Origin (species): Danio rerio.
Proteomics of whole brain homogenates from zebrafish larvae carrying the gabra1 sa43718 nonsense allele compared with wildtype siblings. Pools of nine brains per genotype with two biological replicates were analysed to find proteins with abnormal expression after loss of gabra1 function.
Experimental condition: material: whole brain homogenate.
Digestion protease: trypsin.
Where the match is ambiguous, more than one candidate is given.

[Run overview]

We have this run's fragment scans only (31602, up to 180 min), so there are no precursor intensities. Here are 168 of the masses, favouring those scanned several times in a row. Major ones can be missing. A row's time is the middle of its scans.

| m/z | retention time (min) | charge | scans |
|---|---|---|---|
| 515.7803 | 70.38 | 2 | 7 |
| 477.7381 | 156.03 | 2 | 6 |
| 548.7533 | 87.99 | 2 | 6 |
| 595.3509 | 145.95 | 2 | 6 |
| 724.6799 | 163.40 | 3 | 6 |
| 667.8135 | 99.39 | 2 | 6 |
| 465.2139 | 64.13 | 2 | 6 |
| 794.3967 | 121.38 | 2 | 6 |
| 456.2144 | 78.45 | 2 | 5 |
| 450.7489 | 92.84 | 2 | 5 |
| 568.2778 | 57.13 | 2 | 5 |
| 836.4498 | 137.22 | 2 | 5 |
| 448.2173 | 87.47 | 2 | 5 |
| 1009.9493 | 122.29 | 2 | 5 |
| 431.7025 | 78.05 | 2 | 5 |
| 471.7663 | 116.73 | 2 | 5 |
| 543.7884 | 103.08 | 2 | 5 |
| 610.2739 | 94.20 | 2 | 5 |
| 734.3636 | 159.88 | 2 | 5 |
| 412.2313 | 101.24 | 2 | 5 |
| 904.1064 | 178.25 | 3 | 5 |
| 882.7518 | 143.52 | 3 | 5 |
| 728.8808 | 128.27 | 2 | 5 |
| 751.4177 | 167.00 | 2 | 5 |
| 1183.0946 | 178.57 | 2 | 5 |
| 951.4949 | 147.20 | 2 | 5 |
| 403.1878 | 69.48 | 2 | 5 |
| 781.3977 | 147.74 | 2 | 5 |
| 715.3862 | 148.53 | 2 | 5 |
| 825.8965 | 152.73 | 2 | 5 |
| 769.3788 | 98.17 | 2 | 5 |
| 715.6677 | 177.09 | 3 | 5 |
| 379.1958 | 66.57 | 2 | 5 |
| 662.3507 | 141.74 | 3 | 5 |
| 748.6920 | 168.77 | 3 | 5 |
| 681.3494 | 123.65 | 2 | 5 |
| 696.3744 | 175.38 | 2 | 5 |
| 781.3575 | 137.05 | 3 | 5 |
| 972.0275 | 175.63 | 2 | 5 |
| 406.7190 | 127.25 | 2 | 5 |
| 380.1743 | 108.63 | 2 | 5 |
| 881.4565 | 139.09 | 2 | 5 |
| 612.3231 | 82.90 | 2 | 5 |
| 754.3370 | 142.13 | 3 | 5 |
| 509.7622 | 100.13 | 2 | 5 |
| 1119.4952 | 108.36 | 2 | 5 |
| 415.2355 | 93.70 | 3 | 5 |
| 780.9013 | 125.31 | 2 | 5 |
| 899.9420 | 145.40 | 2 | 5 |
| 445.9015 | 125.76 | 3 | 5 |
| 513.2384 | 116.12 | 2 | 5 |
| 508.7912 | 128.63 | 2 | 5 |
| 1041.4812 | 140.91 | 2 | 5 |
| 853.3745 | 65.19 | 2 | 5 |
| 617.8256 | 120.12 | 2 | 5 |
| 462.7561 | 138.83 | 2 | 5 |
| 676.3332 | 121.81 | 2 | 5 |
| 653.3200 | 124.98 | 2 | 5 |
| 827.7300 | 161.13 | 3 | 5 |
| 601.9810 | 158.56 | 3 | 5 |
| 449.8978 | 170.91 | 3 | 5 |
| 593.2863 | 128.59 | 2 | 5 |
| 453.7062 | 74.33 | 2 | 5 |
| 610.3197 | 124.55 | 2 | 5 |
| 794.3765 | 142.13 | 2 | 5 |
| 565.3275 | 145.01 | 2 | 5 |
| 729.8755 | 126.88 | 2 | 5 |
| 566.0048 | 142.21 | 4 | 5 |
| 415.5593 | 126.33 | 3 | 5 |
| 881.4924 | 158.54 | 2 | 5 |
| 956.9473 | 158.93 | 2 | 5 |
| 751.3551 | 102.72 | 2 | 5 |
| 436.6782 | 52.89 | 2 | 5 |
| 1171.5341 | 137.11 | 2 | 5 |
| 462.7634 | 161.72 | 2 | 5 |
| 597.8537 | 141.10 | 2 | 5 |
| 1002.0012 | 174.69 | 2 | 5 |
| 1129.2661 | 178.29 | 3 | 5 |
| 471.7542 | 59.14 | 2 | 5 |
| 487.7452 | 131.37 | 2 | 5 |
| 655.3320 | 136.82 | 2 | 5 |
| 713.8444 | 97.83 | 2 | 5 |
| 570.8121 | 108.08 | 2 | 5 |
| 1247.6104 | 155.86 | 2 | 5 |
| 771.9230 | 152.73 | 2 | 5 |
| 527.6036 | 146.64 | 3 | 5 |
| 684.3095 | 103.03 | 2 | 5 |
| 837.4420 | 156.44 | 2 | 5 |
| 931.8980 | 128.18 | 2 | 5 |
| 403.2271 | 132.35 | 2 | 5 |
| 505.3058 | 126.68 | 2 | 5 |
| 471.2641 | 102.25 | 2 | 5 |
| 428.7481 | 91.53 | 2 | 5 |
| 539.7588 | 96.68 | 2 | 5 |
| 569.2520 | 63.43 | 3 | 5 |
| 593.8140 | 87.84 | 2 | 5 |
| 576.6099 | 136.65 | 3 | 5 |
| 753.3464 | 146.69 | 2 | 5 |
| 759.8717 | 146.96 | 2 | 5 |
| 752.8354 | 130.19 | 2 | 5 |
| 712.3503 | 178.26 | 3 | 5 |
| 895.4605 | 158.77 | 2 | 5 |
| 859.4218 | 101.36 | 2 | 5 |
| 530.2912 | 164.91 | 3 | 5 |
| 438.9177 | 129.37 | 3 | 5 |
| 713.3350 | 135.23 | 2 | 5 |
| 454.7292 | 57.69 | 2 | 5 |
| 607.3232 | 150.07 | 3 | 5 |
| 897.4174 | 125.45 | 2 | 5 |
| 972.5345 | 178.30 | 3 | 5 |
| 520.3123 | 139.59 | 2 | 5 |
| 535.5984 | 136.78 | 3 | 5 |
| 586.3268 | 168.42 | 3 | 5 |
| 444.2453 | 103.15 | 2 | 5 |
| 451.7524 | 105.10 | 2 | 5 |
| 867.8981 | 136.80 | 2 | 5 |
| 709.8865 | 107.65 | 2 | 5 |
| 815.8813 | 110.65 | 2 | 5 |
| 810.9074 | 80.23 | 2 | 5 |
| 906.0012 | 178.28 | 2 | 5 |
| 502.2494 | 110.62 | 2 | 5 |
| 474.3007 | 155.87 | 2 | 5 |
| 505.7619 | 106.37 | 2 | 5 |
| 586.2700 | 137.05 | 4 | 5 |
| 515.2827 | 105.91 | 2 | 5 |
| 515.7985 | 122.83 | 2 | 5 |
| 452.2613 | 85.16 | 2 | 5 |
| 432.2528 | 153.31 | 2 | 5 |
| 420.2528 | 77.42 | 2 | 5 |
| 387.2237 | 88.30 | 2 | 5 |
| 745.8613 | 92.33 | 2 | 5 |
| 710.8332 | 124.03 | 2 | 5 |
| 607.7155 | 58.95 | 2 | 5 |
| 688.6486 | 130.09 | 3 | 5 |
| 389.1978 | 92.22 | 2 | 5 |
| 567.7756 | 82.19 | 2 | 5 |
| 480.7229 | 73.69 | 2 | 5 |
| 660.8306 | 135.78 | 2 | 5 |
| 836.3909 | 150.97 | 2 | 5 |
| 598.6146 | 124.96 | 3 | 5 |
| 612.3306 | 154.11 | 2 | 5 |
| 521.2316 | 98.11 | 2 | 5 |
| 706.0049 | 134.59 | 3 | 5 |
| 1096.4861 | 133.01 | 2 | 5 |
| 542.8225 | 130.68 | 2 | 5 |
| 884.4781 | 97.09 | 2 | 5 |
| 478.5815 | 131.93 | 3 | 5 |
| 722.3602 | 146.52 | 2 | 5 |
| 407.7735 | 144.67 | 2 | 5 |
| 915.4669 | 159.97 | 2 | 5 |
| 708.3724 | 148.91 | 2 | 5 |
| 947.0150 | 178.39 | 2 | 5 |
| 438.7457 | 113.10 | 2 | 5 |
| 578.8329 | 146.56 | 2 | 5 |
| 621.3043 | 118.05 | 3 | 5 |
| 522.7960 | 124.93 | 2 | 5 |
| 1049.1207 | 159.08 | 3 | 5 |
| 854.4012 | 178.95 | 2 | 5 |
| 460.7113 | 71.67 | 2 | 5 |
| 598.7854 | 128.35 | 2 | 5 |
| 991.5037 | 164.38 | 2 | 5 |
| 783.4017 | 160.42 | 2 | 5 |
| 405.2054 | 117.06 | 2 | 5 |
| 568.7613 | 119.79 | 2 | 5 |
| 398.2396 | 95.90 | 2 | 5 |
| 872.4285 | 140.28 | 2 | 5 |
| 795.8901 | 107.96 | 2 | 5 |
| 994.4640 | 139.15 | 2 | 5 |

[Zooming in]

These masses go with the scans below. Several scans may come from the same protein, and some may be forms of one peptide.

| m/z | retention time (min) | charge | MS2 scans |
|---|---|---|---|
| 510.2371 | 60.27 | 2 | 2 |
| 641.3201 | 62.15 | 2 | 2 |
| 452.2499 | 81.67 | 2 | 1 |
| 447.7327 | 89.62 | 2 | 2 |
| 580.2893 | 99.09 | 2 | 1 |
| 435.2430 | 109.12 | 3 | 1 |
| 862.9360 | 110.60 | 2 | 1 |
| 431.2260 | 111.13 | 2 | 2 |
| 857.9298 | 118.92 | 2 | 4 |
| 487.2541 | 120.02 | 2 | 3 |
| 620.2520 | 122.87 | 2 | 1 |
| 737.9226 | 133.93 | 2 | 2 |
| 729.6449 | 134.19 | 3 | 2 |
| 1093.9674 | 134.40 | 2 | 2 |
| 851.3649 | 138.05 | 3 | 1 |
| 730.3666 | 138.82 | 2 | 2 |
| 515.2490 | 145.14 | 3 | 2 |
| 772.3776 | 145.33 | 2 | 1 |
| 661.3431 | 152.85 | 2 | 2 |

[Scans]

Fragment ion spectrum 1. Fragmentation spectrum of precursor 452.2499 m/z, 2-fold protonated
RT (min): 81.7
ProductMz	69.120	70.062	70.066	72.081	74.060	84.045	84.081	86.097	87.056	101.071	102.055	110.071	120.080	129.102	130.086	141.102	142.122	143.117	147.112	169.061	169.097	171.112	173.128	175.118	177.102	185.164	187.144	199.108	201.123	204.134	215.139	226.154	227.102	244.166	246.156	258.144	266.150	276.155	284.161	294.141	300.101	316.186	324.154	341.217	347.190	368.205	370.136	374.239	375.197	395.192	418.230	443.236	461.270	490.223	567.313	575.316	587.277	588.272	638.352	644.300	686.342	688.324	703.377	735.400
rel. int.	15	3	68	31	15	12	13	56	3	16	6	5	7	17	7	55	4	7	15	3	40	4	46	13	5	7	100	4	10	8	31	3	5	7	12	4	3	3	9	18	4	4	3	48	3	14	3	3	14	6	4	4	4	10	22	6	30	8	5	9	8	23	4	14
Peaks accounted for: immonium Q-NH3 84.045, immonium K-NH3 84.081, immonium L/I 86.097, immonium N 87.056, immonium Q 101.071, y1-H2O 129.102, y1-NH3 130.086, y1 147.112, a2 173.128, b2 201.123, y2 204.134, int(SGL) 258.144, y4 374.239, y5 461.270, y6 575.316, b6 587.277, y7-NH3 686.342, y7 703.377
Peptide candidates:
  SLQNSGLGK - 0.99
From: protein-arginine deiminase (padi2, A0A8M2BJD0)

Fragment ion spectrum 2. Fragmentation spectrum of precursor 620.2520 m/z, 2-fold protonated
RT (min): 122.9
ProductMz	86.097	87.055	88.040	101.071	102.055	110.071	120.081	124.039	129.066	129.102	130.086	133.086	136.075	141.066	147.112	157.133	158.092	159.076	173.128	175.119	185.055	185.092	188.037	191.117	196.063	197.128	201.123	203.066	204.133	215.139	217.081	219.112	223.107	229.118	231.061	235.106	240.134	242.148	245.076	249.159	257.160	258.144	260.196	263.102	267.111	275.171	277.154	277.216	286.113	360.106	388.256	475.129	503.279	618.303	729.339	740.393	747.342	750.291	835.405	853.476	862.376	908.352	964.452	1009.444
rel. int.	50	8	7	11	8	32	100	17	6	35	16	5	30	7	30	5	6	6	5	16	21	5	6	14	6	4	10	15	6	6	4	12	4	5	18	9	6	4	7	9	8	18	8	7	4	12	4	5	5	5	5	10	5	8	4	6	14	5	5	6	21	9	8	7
Peaks accounted for: immonium L/I 86.097, a1 88.040, immonium Q 101.071, immonium E 102.055, immonium F 120.081, y1-H2O 129.102, y1-NH3 130.086, y1 147.112, int(DI-CO) 201.123, a2 203.066, int(DE-CO) 217.081, int(DI) 229.118, b2 231.061, int(DF-CO) 235.106, int(IQ) 242.148, int(DE) 245.076, y2-H2O 257.160, y2-NH3 258.144, int(DF) 263.102, y2 275.171, y3 388.256, int(DEDD) 475.129, y4 503.279, y5 618.303, y6-H2O 729.339, y6 747.342, y7 862.376, y8 1009.444
Peptide candidates:
  DDFDEDDIQK - 0.99
From: Eukaryotic translation initiation factor 5B (eif5b, A0A8M1QHW9)

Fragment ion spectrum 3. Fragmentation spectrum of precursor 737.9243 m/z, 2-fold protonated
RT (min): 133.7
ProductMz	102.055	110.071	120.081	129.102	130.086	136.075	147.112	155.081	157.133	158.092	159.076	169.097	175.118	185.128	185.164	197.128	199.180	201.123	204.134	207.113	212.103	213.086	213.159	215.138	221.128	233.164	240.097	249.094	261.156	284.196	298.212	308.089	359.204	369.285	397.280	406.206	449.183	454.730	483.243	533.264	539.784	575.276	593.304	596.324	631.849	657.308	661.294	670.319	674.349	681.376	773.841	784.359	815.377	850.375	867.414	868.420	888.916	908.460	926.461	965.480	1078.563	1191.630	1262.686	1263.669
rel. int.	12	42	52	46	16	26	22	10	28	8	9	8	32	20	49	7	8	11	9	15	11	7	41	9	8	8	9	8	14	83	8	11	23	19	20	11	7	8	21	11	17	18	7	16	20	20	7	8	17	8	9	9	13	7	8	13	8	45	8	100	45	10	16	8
Peaks accounted for: immonium E 102.055, immonium H 110.071, int(GP) 155.081, int(AL-CO) 157.133, y1-NH3 158.092, y1 175.118, int(AL) 185.128, a2 185.164, b2 213.159, b3 284.196, int(ALI) 298.212, y3 359.204, a4 369.285, b4 397.280, y7²⁺ 406.206, y8²⁺ 454.730, y9²⁺ 483.243, y10²⁺ 539.784, y5 575.276, y11²⁺ 596.324, y12²⁺ 631.849, y6 674.349, y13²⁺ 681.376, y8 908.460, y9 965.480, y10 1078.563, y12 1262.686
Peptide candidates:
  LVALIGPHVSEPSR - 0.99
From: glycogenin glucosyltransferase (gyg1a, Q803Q1)

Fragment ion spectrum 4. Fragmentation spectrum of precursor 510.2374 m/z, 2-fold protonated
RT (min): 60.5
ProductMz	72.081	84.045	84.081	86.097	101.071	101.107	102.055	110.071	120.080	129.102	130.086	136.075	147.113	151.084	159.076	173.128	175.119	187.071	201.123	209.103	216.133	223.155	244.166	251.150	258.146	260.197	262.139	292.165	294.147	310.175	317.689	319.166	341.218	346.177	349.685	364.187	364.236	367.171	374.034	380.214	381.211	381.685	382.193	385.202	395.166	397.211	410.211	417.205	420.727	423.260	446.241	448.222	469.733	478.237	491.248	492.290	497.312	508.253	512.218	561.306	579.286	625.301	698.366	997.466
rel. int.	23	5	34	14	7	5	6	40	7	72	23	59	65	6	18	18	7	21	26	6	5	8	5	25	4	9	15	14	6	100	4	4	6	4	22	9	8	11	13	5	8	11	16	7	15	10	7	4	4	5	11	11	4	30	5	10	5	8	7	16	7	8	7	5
Peaks accounted for: immonium K-NH3 84.081, immonium L/I 86.097, immonium K 101.107, immonium H 110.071, y1-H2O 129.102, y1-NH3 130.086, y1 147.113, a2 159.076, b2 187.071, y2 294.147, y6-CH4SO²⁺ 349.685, a4 367.171, y6²⁺ 381.685, y7-CH4SO²⁺ 385.202, b4 395.166, y7²⁺ 417.205, y4-CH4SO 448.222, p-CH4SO²⁺ 478.237, b5 508.253, y4 512.218, y5-CH4SO 561.306, b6 579.286, y5 625.301, y6-CH4SO 698.366
Peptide candidates:
  DAAHLAM[+15.9949]M[+15.9949]K - 0.99
From: glycogenin glucosyltransferase (gyg1a, Q803Q1)

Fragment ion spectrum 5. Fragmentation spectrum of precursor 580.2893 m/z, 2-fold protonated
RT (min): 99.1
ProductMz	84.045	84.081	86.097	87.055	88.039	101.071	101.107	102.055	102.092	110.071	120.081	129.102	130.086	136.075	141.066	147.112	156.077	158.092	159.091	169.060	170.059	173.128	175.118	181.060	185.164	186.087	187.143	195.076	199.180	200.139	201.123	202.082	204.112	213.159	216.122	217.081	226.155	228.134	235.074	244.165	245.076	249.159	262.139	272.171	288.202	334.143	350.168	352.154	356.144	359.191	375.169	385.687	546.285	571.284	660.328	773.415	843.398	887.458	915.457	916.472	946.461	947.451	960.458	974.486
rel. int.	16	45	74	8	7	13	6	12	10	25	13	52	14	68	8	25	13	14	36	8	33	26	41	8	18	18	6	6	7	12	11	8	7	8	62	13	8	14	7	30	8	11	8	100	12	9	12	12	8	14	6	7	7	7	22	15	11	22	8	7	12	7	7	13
Peaks accounted for: immonium E-H2O 84.045, immonium L/I 86.097, immonium N 87.055, immonium E 102.055, a2 158.092, b2-NH3 169.060, y1 175.118, b2 186.087, y2 288.202, y4 546.285, p-H2O²⁺ 571.284, y5 660.328, y6 773.415, y7 887.458, y8 974.486
Peptide candidates:
  ANSNLNEELR - 0.99
From: ARF GTPase-activating protein GIT2a isoform X1 (git2a, A0A8M2BCH9)

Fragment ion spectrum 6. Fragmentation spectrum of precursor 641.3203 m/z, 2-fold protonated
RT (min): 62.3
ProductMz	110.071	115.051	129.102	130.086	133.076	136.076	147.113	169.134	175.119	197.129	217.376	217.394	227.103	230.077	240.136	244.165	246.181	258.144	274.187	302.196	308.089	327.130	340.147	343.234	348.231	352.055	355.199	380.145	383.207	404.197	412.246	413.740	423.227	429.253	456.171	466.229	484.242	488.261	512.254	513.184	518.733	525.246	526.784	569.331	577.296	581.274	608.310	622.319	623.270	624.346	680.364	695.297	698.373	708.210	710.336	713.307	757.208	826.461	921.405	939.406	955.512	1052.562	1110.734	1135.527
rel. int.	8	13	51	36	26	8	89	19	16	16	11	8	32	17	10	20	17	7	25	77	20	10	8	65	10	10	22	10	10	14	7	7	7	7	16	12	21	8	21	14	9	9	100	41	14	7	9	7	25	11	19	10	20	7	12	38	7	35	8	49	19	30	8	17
Peaks accounted for: b2 115.051, y1-H2O 129.102, y1-NH3 130.086, y1 147.113, int(PV-CO) 169.134, int(PV) 197.129, int(PE) 227.103, b3 230.077, int(EK-H2O) 240.136, y2 246.181, int(EK) 258.144, b4 327.130, y3 343.234, int(PEK) 355.199, y7²⁺ 413.740, int(PEPV) 423.227, b5 456.171, int(PEKE) 484.242, b10²⁺ 518.733, y9²⁺ 526.784, y5 569.331, y6-H2O 680.364, b7-H2O 695.297, y6 698.373, int(PEKEPE) 710.336, b7 713.307, y7 826.461, b9 939.406, y8 955.512, y9 1052.562, b11 1135.527
Peptide candidates:
  GGDPEKEPEPVK - 0.99
From: NADH dehydrogenase [ubiquinone] 1 beta subcomplex subunit 8, mitochondrial (ndufb8, Q6P5L5)

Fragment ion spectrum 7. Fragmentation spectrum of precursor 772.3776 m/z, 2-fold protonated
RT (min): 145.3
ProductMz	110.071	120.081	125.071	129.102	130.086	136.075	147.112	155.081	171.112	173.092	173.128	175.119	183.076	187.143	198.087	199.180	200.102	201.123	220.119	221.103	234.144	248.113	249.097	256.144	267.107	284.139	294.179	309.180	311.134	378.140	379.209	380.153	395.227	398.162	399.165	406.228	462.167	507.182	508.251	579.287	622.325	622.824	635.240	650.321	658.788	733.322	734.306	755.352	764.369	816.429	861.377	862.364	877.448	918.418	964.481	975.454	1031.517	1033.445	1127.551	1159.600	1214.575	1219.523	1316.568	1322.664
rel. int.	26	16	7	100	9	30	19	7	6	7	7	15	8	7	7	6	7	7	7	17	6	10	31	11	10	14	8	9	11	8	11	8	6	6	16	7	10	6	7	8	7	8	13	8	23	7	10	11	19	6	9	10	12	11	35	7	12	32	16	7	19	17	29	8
Peaks accounted for: immonium F 120.081, y1-H2O 129.102, y1-NH3 130.086, immonium Y 136.075, y1 147.112, y2 234.144, int(PWD) 399.165, y4 406.228, y11²⁺ 658.788, y7 755.352, y8 918.418, y9 1033.445, y10 1219.523, y11 1316.568
Peptide candidates:
  VKPWDYSFDTASK - 0.99
From: glycogenin glucosyltransferase (gyg1a, Q803Q1)
Probably co-isolated: EAQSYSLNAAEGFR (2+), giving y1 175.119, y3 379.209, y4 508.251, y5 579.287, y6 650.321, y7 764.369, y8 877.448, y9 964.481, y10 1127.551, y11 1214.575

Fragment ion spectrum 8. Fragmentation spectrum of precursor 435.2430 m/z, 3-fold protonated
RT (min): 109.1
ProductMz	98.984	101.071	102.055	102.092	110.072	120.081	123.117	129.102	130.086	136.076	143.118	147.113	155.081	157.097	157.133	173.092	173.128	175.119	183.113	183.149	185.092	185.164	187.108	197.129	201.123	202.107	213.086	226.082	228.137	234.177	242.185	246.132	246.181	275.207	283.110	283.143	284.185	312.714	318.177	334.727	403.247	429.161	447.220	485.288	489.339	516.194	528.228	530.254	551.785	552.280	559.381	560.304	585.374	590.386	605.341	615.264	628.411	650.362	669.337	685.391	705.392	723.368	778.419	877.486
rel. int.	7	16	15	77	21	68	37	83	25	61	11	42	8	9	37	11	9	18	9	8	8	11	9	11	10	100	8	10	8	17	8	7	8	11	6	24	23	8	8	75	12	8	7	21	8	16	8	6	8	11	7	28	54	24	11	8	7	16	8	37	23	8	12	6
Peaks accounted for: y1-H2O 129.102, y1-NH3 130.086, y1 147.113, a2 157.097, b2 185.092, y2 275.207, y4 489.339, b5 516.194, y5 590.386, b6 615.264
Peptide candidates:
  SPDTDVVTTLKK - 0.90
From: Eukaryotic translation initiation factor 5B (eif5b, A0A8M1QHW9)

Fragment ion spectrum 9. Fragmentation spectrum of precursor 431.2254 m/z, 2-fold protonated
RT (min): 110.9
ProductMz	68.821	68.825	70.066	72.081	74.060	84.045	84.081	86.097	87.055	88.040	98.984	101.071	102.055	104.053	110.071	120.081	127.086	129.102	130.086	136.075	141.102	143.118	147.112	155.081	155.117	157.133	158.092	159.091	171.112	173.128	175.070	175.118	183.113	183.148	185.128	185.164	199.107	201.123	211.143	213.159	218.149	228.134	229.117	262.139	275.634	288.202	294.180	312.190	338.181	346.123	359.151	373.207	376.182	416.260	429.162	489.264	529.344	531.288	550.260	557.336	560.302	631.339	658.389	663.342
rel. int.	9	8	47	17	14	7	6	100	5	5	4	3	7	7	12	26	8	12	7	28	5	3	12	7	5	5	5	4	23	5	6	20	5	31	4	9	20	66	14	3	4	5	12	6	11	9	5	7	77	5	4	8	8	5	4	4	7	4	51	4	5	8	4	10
Peaks accounted for: immonium P 70.066, a1 74.060, immonium L/I 86.097, immonium D 88.040, immonium Y 136.075, y1-NH3 158.092, a2 171.112, y1 175.118, int(PL-CO) 183.148, b2 199.107, int(PL) 211.143, y4²⁺ 275.634, b3-H2O 294.180, b3 312.190, y2 338.181, y4 550.260, y5 663.342
Peptide candidates:
  TPLPDYR - 0.85
  TPIPDYR - 0.10
The sequence fits with Ile and with Leu.
From: NADH dehydrogenase [ubiquinone] 1 beta subcomplex subunit 3 (ndufb3, Q6P119)
Probably co-isolated: DLAALNDK (2+), giving y1 147.112, b2 229.117, y2 262.139, y3 376.182, y4 489.264, y5 560.302, y6 631.339

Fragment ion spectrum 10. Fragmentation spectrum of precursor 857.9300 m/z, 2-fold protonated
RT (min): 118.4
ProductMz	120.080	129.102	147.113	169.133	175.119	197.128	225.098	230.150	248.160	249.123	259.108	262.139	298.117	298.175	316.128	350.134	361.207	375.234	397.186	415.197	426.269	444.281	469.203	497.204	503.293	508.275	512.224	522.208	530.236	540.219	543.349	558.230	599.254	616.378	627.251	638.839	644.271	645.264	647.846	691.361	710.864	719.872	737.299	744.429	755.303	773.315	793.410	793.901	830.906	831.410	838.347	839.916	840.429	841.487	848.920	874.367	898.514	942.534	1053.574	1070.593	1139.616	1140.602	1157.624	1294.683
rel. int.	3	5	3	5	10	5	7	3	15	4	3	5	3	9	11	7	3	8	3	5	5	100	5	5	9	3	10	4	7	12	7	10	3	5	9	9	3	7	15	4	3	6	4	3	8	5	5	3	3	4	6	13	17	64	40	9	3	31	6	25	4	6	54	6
Peaks accounted for: immonium F 120.080, y1 175.119, int(SH) 225.098, a2 249.123, b2-H2O 259.108, b3-H2O 316.128, y3 375.234, y4 503.293, a5 530.236, b5-H2O 540.219, b5 558.230, y5 616.378, b6-H2O 627.251, y11-H2O²⁺ 638.839, b6 645.264, y11²⁺ 647.846, y12²⁺ 691.361, y13-H2O²⁺ 710.864, y13²⁺ 719.872, y6 744.429, b7-H2O 755.303, b7 773.315, y14²⁺ 793.410, y7 841.487, p-H2O²⁺ 848.920, b8 874.367, y8 942.534, y9-NH3 1053.574, y9 1070.593, y10-H2O 1139.616, y10-NH3 1140.602, y10 1157.624, y11 1294.683
Peptide candidates:
  EFGSHSQTPQIQSIR - 0.99
From: Beta-crystallin A4 (cryba4, Q52JI7)

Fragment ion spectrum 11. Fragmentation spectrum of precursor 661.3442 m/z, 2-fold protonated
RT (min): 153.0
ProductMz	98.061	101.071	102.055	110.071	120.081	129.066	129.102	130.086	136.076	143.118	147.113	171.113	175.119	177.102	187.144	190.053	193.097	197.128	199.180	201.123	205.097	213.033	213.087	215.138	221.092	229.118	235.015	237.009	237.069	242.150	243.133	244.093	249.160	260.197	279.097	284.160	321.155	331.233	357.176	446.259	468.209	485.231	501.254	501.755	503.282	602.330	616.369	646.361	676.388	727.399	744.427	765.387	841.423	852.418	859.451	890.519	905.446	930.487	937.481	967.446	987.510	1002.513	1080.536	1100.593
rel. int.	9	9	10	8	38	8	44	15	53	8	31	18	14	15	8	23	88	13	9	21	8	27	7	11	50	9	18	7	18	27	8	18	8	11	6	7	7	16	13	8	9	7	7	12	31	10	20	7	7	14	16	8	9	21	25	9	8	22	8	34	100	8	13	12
Peaks accounted for: a2 101.071, immonium E 102.055, b2 129.066, immonium Y 136.076, y1 175.119, b3 242.150, y5 602.330, y6 765.387, y7 852.418, b9 905.446, y8 967.446, y9 1080.536
Peptide candidates:
  GALLDSYANLER - 0.98
From: Abl interactor 2b isoform X1 (abi2b, I3ITI8)
Probably co-isolated: GYIGADQLGDALK (2+), giving y1 147.113, b2 221.092, y2 260.197, y3 331.233, y4 446.259, y5 503.282, y6 616.369, y7 744.427, y8 859.451, y9 930.487, y10 987.510, y11 1100.593

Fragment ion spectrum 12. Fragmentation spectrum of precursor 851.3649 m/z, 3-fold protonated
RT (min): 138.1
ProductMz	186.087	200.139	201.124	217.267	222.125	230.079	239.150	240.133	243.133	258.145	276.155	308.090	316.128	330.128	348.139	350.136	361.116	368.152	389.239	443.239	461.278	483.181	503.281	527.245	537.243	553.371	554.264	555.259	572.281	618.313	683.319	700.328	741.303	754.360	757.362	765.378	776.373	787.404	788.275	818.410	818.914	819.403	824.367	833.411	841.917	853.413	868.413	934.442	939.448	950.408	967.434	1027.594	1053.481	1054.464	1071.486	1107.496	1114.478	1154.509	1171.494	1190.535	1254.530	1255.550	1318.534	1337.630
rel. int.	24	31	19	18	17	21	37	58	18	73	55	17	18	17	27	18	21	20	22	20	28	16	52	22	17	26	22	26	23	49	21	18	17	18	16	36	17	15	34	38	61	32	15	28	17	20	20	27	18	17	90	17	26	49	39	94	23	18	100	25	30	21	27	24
Peaks accounted for: int(QG) 186.087, b3²⁺ 222.125, int(DN) 230.079, b2-H2O 239.150, b2-NH3 240.133, int(IE) 243.133, y2-H2O 258.145, y2 276.155, int(WE) 316.128, int(ADY) 350.136, y3 389.239, b3 443.239, y4 503.281, b9-H2O²⁺ 527.245, b4-H2O 554.264, b4-NH3 555.259, b4 572.281, y5 618.313, b5-NH3 683.319, y12²⁺ 741.303, b6 757.362, y6 765.378, y8-NH3 950.408, y8 967.434, b9-H2O 1053.481, b9-NH3 1054.464, b9 1071.486, y10-CH4SO 1107.496, y9 1114.478, y10 1171.494, y11-CH4SO 1254.530, y11 1318.534
Peptide candidates:
  QKWEQGQADYM[+15.9949]GM[+15.9949]DSFDNIEK - 0.99
From: glycogenin glucosyltransferase (gyg1a, Q803Q1)

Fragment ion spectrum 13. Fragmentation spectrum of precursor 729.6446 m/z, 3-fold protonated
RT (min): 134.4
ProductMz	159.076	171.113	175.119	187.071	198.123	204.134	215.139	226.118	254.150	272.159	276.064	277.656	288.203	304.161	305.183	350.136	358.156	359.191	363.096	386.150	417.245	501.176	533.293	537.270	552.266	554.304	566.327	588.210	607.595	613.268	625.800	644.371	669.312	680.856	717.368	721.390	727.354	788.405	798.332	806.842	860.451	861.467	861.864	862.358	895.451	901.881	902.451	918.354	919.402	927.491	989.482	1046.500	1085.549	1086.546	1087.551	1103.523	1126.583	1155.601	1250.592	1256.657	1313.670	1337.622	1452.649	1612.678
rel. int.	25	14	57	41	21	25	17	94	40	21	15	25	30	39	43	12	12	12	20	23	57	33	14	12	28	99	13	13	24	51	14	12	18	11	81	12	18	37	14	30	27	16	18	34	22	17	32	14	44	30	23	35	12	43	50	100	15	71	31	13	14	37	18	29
Peaks accounted for: a2 159.076, y1 175.119, b2 187.071, int(PQ-CO) 198.123, int(PQ) 226.118, int(C[+57.0215]D) 276.064, y4²⁺ 277.656, y2 304.161, b3 350.136, y5²⁺ 359.191, int(C[+57.0215]DS) 363.096, int(PQC[+57.0215]) 386.150, y3 417.245, int(PQC[+57.0215]D) 501.176, y10²⁺ 552.266, y4 554.304, int(PQC[+57.0215]DS) 588.210, y16³⁺ 613.268, y11²⁺ 625.800, y12²⁺ 669.312, y5 717.368, y6 788.405, y14-NH3²⁺ 798.332, y14²⁺ 806.842, y15-H2O²⁺ 861.864, y15-NH3²⁺ 862.358, y7 902.451, y16²⁺ 919.402, y8 989.482, y9 1046.500, y10 1103.523, y11 1250.592, y12 1337.622, y13 1452.649, y14 1612.678
Peptide candidates:
  GEYPQC[+57.0215]DSFGGSNAYHIER - 0.99
From: Beta-crystallin A4 (cryba4, Q52JI7)

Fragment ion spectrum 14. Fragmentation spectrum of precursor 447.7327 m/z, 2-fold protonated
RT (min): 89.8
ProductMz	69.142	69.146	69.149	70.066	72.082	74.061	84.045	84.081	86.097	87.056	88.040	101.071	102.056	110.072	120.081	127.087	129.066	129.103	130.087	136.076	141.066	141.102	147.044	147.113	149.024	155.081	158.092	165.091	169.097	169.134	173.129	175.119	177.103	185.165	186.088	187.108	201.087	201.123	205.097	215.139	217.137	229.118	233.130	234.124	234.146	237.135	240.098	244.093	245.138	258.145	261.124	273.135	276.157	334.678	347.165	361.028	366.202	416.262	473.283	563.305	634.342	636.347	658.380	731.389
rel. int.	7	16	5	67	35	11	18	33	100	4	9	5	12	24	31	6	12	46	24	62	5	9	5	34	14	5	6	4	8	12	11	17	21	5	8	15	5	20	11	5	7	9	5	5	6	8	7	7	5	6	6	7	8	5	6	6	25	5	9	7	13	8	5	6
Peaks accounted for: immonium P 70.066, immonium E-H2O 84.045, immonium K-NH3 84.081, immonium L/I 86.097, immonium E 102.056, y1-H2O 129.103, y1-NH3 130.087, immonium Y 136.076, y1 147.113, a2 233.130, y2-H2O 258.145, b2 261.124, y2 276.157, y7²⁺ 366.202, y5 563.305, y6 634.342, y7 731.389
Peptide candidates:
  YPASSLEK - 0.99
From: Si:dkey-30j16.3 (synpra, E7FGY3)

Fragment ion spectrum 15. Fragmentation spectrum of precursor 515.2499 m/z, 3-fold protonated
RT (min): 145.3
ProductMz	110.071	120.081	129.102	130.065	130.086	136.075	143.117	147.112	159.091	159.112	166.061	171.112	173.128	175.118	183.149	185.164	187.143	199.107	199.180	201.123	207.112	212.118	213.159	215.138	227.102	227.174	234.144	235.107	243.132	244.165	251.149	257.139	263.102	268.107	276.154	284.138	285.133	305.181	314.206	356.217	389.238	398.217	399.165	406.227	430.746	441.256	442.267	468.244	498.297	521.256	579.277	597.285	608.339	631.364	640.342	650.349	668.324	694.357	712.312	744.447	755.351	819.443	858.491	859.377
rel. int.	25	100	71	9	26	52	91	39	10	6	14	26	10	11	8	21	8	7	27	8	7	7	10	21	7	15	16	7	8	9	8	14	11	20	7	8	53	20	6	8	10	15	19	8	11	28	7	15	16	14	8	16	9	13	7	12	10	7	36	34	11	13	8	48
Same neutral mass as scan 7, at another charge and at about the same time. The peaks in common include that scan's y1, y2, y4 and y7.
Peaks accounted for: immonium F 120.081, y1-H2O 129.102, y1-NH3 130.086, immonium Y 136.075, y1 147.112, immonium W 159.091, y2 234.144, y3 305.181, int(PWD) 399.165, y4 406.227, y5 521.256, y6 668.324, y7 755.351
Peptide candidates:
  VKPWDYSFDTASK - 0.90
From: glycogenin glucosyltransferase (gyg1a, Q803Q1)

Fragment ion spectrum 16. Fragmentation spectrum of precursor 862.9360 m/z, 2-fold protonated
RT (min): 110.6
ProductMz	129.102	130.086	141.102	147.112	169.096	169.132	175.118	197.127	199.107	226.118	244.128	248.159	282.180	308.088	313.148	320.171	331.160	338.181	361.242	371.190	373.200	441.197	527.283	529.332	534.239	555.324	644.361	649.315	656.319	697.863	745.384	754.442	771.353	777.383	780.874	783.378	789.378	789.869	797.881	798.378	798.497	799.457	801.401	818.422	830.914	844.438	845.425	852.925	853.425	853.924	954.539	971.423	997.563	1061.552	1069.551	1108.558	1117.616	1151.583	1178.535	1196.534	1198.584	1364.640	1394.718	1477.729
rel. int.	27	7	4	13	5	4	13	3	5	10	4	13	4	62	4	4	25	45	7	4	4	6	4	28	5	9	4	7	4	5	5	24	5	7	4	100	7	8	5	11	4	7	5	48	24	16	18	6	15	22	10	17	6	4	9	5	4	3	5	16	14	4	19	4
Peaks accounted for: y1-H2O 129.102, y1-NH3 130.086, y1 147.112, b2-NH3 199.107, y2 248.159, int(PAL) 282.180, b3-H2O 313.148, b3 331.160, y3 361.242, int(DPVE) 441.197, b5 527.283, y5 529.332, b6 656.319, y13²⁺ 697.863, y7 754.442, b7 771.353, b15-H2O²⁺ 780.874, p-H2O²⁺ 853.924, y9 954.539, b9 971.423, y10 1069.551, b11-H2O 1178.535, b11 1196.534, y11 1198.584, b13 1364.640, y13 1394.718, b14 1477.729
Peptide candidates:
  KSDPVEDAEPQPALTK - 0.99
From: Eukaryotic translation initiation factor 5B (eif5b, A0A8M1QHW9)

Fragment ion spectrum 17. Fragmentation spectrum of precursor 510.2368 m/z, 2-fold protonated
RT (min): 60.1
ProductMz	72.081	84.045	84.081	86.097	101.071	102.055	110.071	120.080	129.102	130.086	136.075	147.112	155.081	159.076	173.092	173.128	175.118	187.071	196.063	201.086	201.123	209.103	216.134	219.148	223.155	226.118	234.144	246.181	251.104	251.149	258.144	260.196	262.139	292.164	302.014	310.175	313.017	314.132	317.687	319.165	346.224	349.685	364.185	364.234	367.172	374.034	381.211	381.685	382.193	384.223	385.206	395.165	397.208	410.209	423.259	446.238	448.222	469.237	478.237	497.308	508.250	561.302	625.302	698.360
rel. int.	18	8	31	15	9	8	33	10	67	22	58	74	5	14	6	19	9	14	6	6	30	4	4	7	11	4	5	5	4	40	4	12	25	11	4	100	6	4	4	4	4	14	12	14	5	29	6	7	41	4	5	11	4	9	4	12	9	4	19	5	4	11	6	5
Same precursor as scan 4 and at about the same time. Shared peaks include that scan's b2, b4, b5, y1, y5 and y6²⁺.
Peaks accounted for: immonium K-NH3 84.081, immonium L/I 86.097, immonium H 110.071, y1-H2O 129.102, y1-NH3 130.086, y1 147.112, a2 159.076, b2 187.071, y6-CH4SO²⁺ 349.685, a4 367.172, y6²⁺ 381.685, b4 395.165, y4-CH4SO 448.222, p-CH4SO²⁺ 478.237, b5 508.250, y5-CH4SO 561.302, y5 625.302, y6-CH4SO 698.360
Peptide candidates:
  DAAHLAM[+15.9949]M[+15.9949]K - 0.99
From: glycogenin glucosyltransferase (gyg1a, Q803Q1)

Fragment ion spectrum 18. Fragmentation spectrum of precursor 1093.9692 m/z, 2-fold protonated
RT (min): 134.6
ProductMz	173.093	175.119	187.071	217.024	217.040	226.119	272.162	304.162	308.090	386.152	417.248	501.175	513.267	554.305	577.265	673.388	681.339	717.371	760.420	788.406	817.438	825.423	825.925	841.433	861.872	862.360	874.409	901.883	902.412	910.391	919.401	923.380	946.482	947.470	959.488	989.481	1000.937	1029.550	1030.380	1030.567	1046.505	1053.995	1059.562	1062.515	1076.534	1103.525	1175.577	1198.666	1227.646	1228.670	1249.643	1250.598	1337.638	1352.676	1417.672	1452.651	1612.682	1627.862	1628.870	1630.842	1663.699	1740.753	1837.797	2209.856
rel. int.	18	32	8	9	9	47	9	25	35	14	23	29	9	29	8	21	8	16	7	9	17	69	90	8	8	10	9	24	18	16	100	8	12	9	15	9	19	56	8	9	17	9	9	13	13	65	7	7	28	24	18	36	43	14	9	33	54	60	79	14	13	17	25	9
Same neutral mass as scan 13, at another charge and at about the same time. The peaks in common include scan 13's y8, y9, y10, y11, y12, y13, y14 and y16²⁺.
Peaks accounted for: y1 175.119, b2 187.071, y2 304.162, int(PQC[+57.0215]) 386.152, y3 417.248, int(PQC[+57.0215]D) 501.175, y4 554.305, y5 717.371, y6 788.406, y15-H2O²⁺ 861.872, y15-NH3²⁺ 862.360, y16-H2O²⁺ 910.391, y16²⁺ 919.401, y8 989.481, y17²⁺ 1000.937, y9 1046.505, y10 1103.525, y11 1250.598, y12 1337.638, y13 1452.651, y14 1612.682, y15 1740.753, y16 1837.797
Peptide candidates:
  GEYPQC[+57.0215]DSFGGSNAYHIER - 0.99
From: Beta-crystallin A4 (cryba4, Q52JI7)

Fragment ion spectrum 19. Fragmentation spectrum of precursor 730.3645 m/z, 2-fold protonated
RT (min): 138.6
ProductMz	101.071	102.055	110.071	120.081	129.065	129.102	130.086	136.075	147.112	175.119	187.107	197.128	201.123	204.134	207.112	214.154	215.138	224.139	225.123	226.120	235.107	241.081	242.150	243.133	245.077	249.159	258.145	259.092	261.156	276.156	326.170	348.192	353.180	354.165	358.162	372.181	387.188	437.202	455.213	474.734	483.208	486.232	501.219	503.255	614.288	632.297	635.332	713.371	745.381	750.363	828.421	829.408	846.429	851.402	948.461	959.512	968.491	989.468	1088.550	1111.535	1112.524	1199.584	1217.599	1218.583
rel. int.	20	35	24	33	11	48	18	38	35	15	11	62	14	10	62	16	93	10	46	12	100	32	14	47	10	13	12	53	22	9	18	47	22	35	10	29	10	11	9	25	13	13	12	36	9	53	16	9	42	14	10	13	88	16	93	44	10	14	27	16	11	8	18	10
Peaks accounted for: immonium Q 101.071, a1 102.055, y1-H2O 129.102, y1-NH3 130.086, y1 147.112, y2-NH3 187.107, y2 204.134, a2 215.138, b2-H2O 225.123, int(EE-H2O) 241.081, b2 243.133, int(EE) 259.092, y3 261.156, b3-H2O 354.165, b3 372.181, b4-H2O 483.208, y5-NH3 486.232, b4 501.219, y5 503.255, y6-H2O 614.288, y6 632.297, y7 745.381, b7 828.421, y8-NH3 829.408, y8 846.429, y9 959.512, y10 1088.550, b10 1199.584, y11 1217.599
Peptide candidates:
  ELEELTLENQGGK - 0.99
From: Eukaryotic translation initiation factor 5B (eif5b, A0A8M1QHW9)

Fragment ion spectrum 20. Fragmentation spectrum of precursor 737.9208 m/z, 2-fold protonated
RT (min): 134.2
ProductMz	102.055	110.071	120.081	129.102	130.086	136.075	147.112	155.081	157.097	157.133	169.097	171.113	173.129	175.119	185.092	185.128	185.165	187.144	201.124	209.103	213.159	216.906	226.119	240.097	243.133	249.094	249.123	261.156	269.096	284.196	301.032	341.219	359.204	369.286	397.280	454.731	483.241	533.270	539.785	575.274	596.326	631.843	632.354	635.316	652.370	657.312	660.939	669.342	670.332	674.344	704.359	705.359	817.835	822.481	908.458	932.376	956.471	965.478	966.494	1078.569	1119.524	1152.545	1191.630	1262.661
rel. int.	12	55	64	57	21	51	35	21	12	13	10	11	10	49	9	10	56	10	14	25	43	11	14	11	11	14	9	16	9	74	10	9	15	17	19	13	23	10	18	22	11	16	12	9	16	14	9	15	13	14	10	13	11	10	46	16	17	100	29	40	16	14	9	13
Same precursor as scan 3 and at about the same time. Shared peaks include that scan's y8, y8²⁺, y9, y9²⁺, y10, y10²⁺, y11²⁺ and y12²⁺.
Peaks accounted for: immonium E 102.055, immonium H 110.071, int(GP) 155.081, int(PS-CO) 157.097, int(AL-CO) 157.133, int(VA) 171.113, y1 175.119, int(PS) 185.092, int(AL) 185.128, a2 185.165, b2 213.159, b3 284.196, y3 359.204, a4 369.286, b4 397.280, y8²⁺ 454.731, y9²⁺ 483.241, y10²⁺ 539.785, y5 575.274, y11²⁺ 596.326, y12²⁺ 631.843, y6-NH3 657.312, y6 674.344, y8 908.458, y9 965.478, y10 1078.569, y11 1191.630
Peptide candidates:
  LVALIGPHVSEPSR - 0.99
From: glycogenin glucosyltransferase (gyg1a, Q803Q1)

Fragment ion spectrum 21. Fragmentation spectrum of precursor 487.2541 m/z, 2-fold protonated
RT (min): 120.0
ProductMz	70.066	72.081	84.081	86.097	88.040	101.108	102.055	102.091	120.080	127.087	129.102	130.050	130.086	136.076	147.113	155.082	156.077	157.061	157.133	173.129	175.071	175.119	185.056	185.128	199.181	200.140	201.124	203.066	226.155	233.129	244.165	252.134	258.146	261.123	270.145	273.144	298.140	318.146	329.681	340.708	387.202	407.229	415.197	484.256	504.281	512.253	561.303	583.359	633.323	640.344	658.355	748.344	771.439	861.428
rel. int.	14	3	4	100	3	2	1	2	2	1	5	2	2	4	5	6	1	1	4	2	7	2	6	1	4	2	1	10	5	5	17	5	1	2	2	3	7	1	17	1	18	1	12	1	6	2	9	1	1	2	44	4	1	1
Peaks accounted for: immonium P 70.066, immonium K-NH3 84.081, immonium L/I 86.097, a1 88.040, immonium K 101.108, int(PG-CO) 127.087, y1-H2O 129.102, y1-NH3 130.086, immonium Y 136.076, y1 147.113, int(PG) 155.082, int(SL-CO) 173.129, a2 175.071, b2-H2O 185.056, int(SL) 201.124, b2 203.066, y2-H2O 226.155, int(PY-CO) 233.129, y2 244.165, int(PGP) 252.134, int(PY) 261.123, b3-H2O 298.140, int(GPY) 318.146, y6²⁺ 329.681, y3 407.229, int(PGPY) 415.197, y4 504.281, int(PGPYP) 512.253, y5 561.303, y6 658.355, y7 771.439
Peptide candidates:
  DSLPGPYPK - 0.99
From: NADH dehydrogenase [ubiquinone] 1 beta subcomplex subunit 8, mitochondrial (ndufb8, Q6P5L5)

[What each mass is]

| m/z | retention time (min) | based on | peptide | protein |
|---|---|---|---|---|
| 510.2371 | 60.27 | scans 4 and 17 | DAAHLAM[+15.9949]M[+15.9949]K | gyg1a |
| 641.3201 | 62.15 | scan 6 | GGDPEKEPEPVK | ndufb8 |
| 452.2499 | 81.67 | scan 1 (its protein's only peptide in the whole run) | SLQNSGLGK | padi2 (rests on one peptide) |
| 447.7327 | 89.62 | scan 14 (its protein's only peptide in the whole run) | YPASSLEK | synpra (rests on one peptide) |
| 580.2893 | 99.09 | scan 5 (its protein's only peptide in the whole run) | ANSNLNEELR | git2a (rests on one peptide) |
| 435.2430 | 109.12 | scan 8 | SPDTDVVTTLKK | eif5b |
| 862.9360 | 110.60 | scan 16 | KSDPVEDAEPQPALTK | eif5b |
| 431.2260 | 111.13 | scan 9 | TPLPDYR | ndufb3 |
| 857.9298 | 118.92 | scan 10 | EFGSHSQTPQIQSIR | cryba4 |
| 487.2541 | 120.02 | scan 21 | DSLPGPYPK | ndufb8 |
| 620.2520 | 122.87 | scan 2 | DDFDEDDIQK | eif5b |
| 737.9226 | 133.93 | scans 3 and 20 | LVALIGPHVSEPSR | gyg1a |
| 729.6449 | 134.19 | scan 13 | GEYPQC[+57.0215]DSFGGSNAYHIER | cryba4 |
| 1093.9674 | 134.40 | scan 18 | GEYPQC[+57.0215]DSFGGSNAYHIER | cryba4 |
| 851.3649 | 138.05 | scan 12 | QKWEQGQADYM[+15.9949]GM[+15.9949]DSFDNIEK | gyg1a |
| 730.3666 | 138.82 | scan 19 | ELEELTLENQGGK | eif5b |
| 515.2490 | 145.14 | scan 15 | VKPWDYSFDTASK | gyg1a |
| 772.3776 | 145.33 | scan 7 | VKPWDYSFDTASK | gyg1a |
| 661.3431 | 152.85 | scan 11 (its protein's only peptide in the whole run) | GALLDSYANLER | abi2b (rests on one peptide) |

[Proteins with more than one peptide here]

- Scans 2, 8, 16 and 19: 4 peptides of Eukaryotic translation initiation factor 5B (eif5b, A0A8M1QHW9). These scans cover residues 46-68, 75-90 and 746-757 of its 1199 residues.
- Scans 3, 4, 7, 12, 15, 17 and 20: 4 peptides of glycogenin glucosyltransferase (gyg1a, Q803Q1). These scans cover residues 35-48, 68-76, 217-229 and 302-322 of its 329 residues.
- Scans 6 and 21: 2 peptides of NADH dehydrogenase [ubiquinone] 1 beta subcomplex subunit 8, mitochondrial (ndufb8, Q6P5L5). These scans cover residues 37-45 and 173-184 of its 188 residues.
- Scans 10, 13 and 18: 2 peptides of Beta-crystallin A4 (cryba4, Q52JI7). These scans cover residues 72-90 and 178-192 of its 196 residues.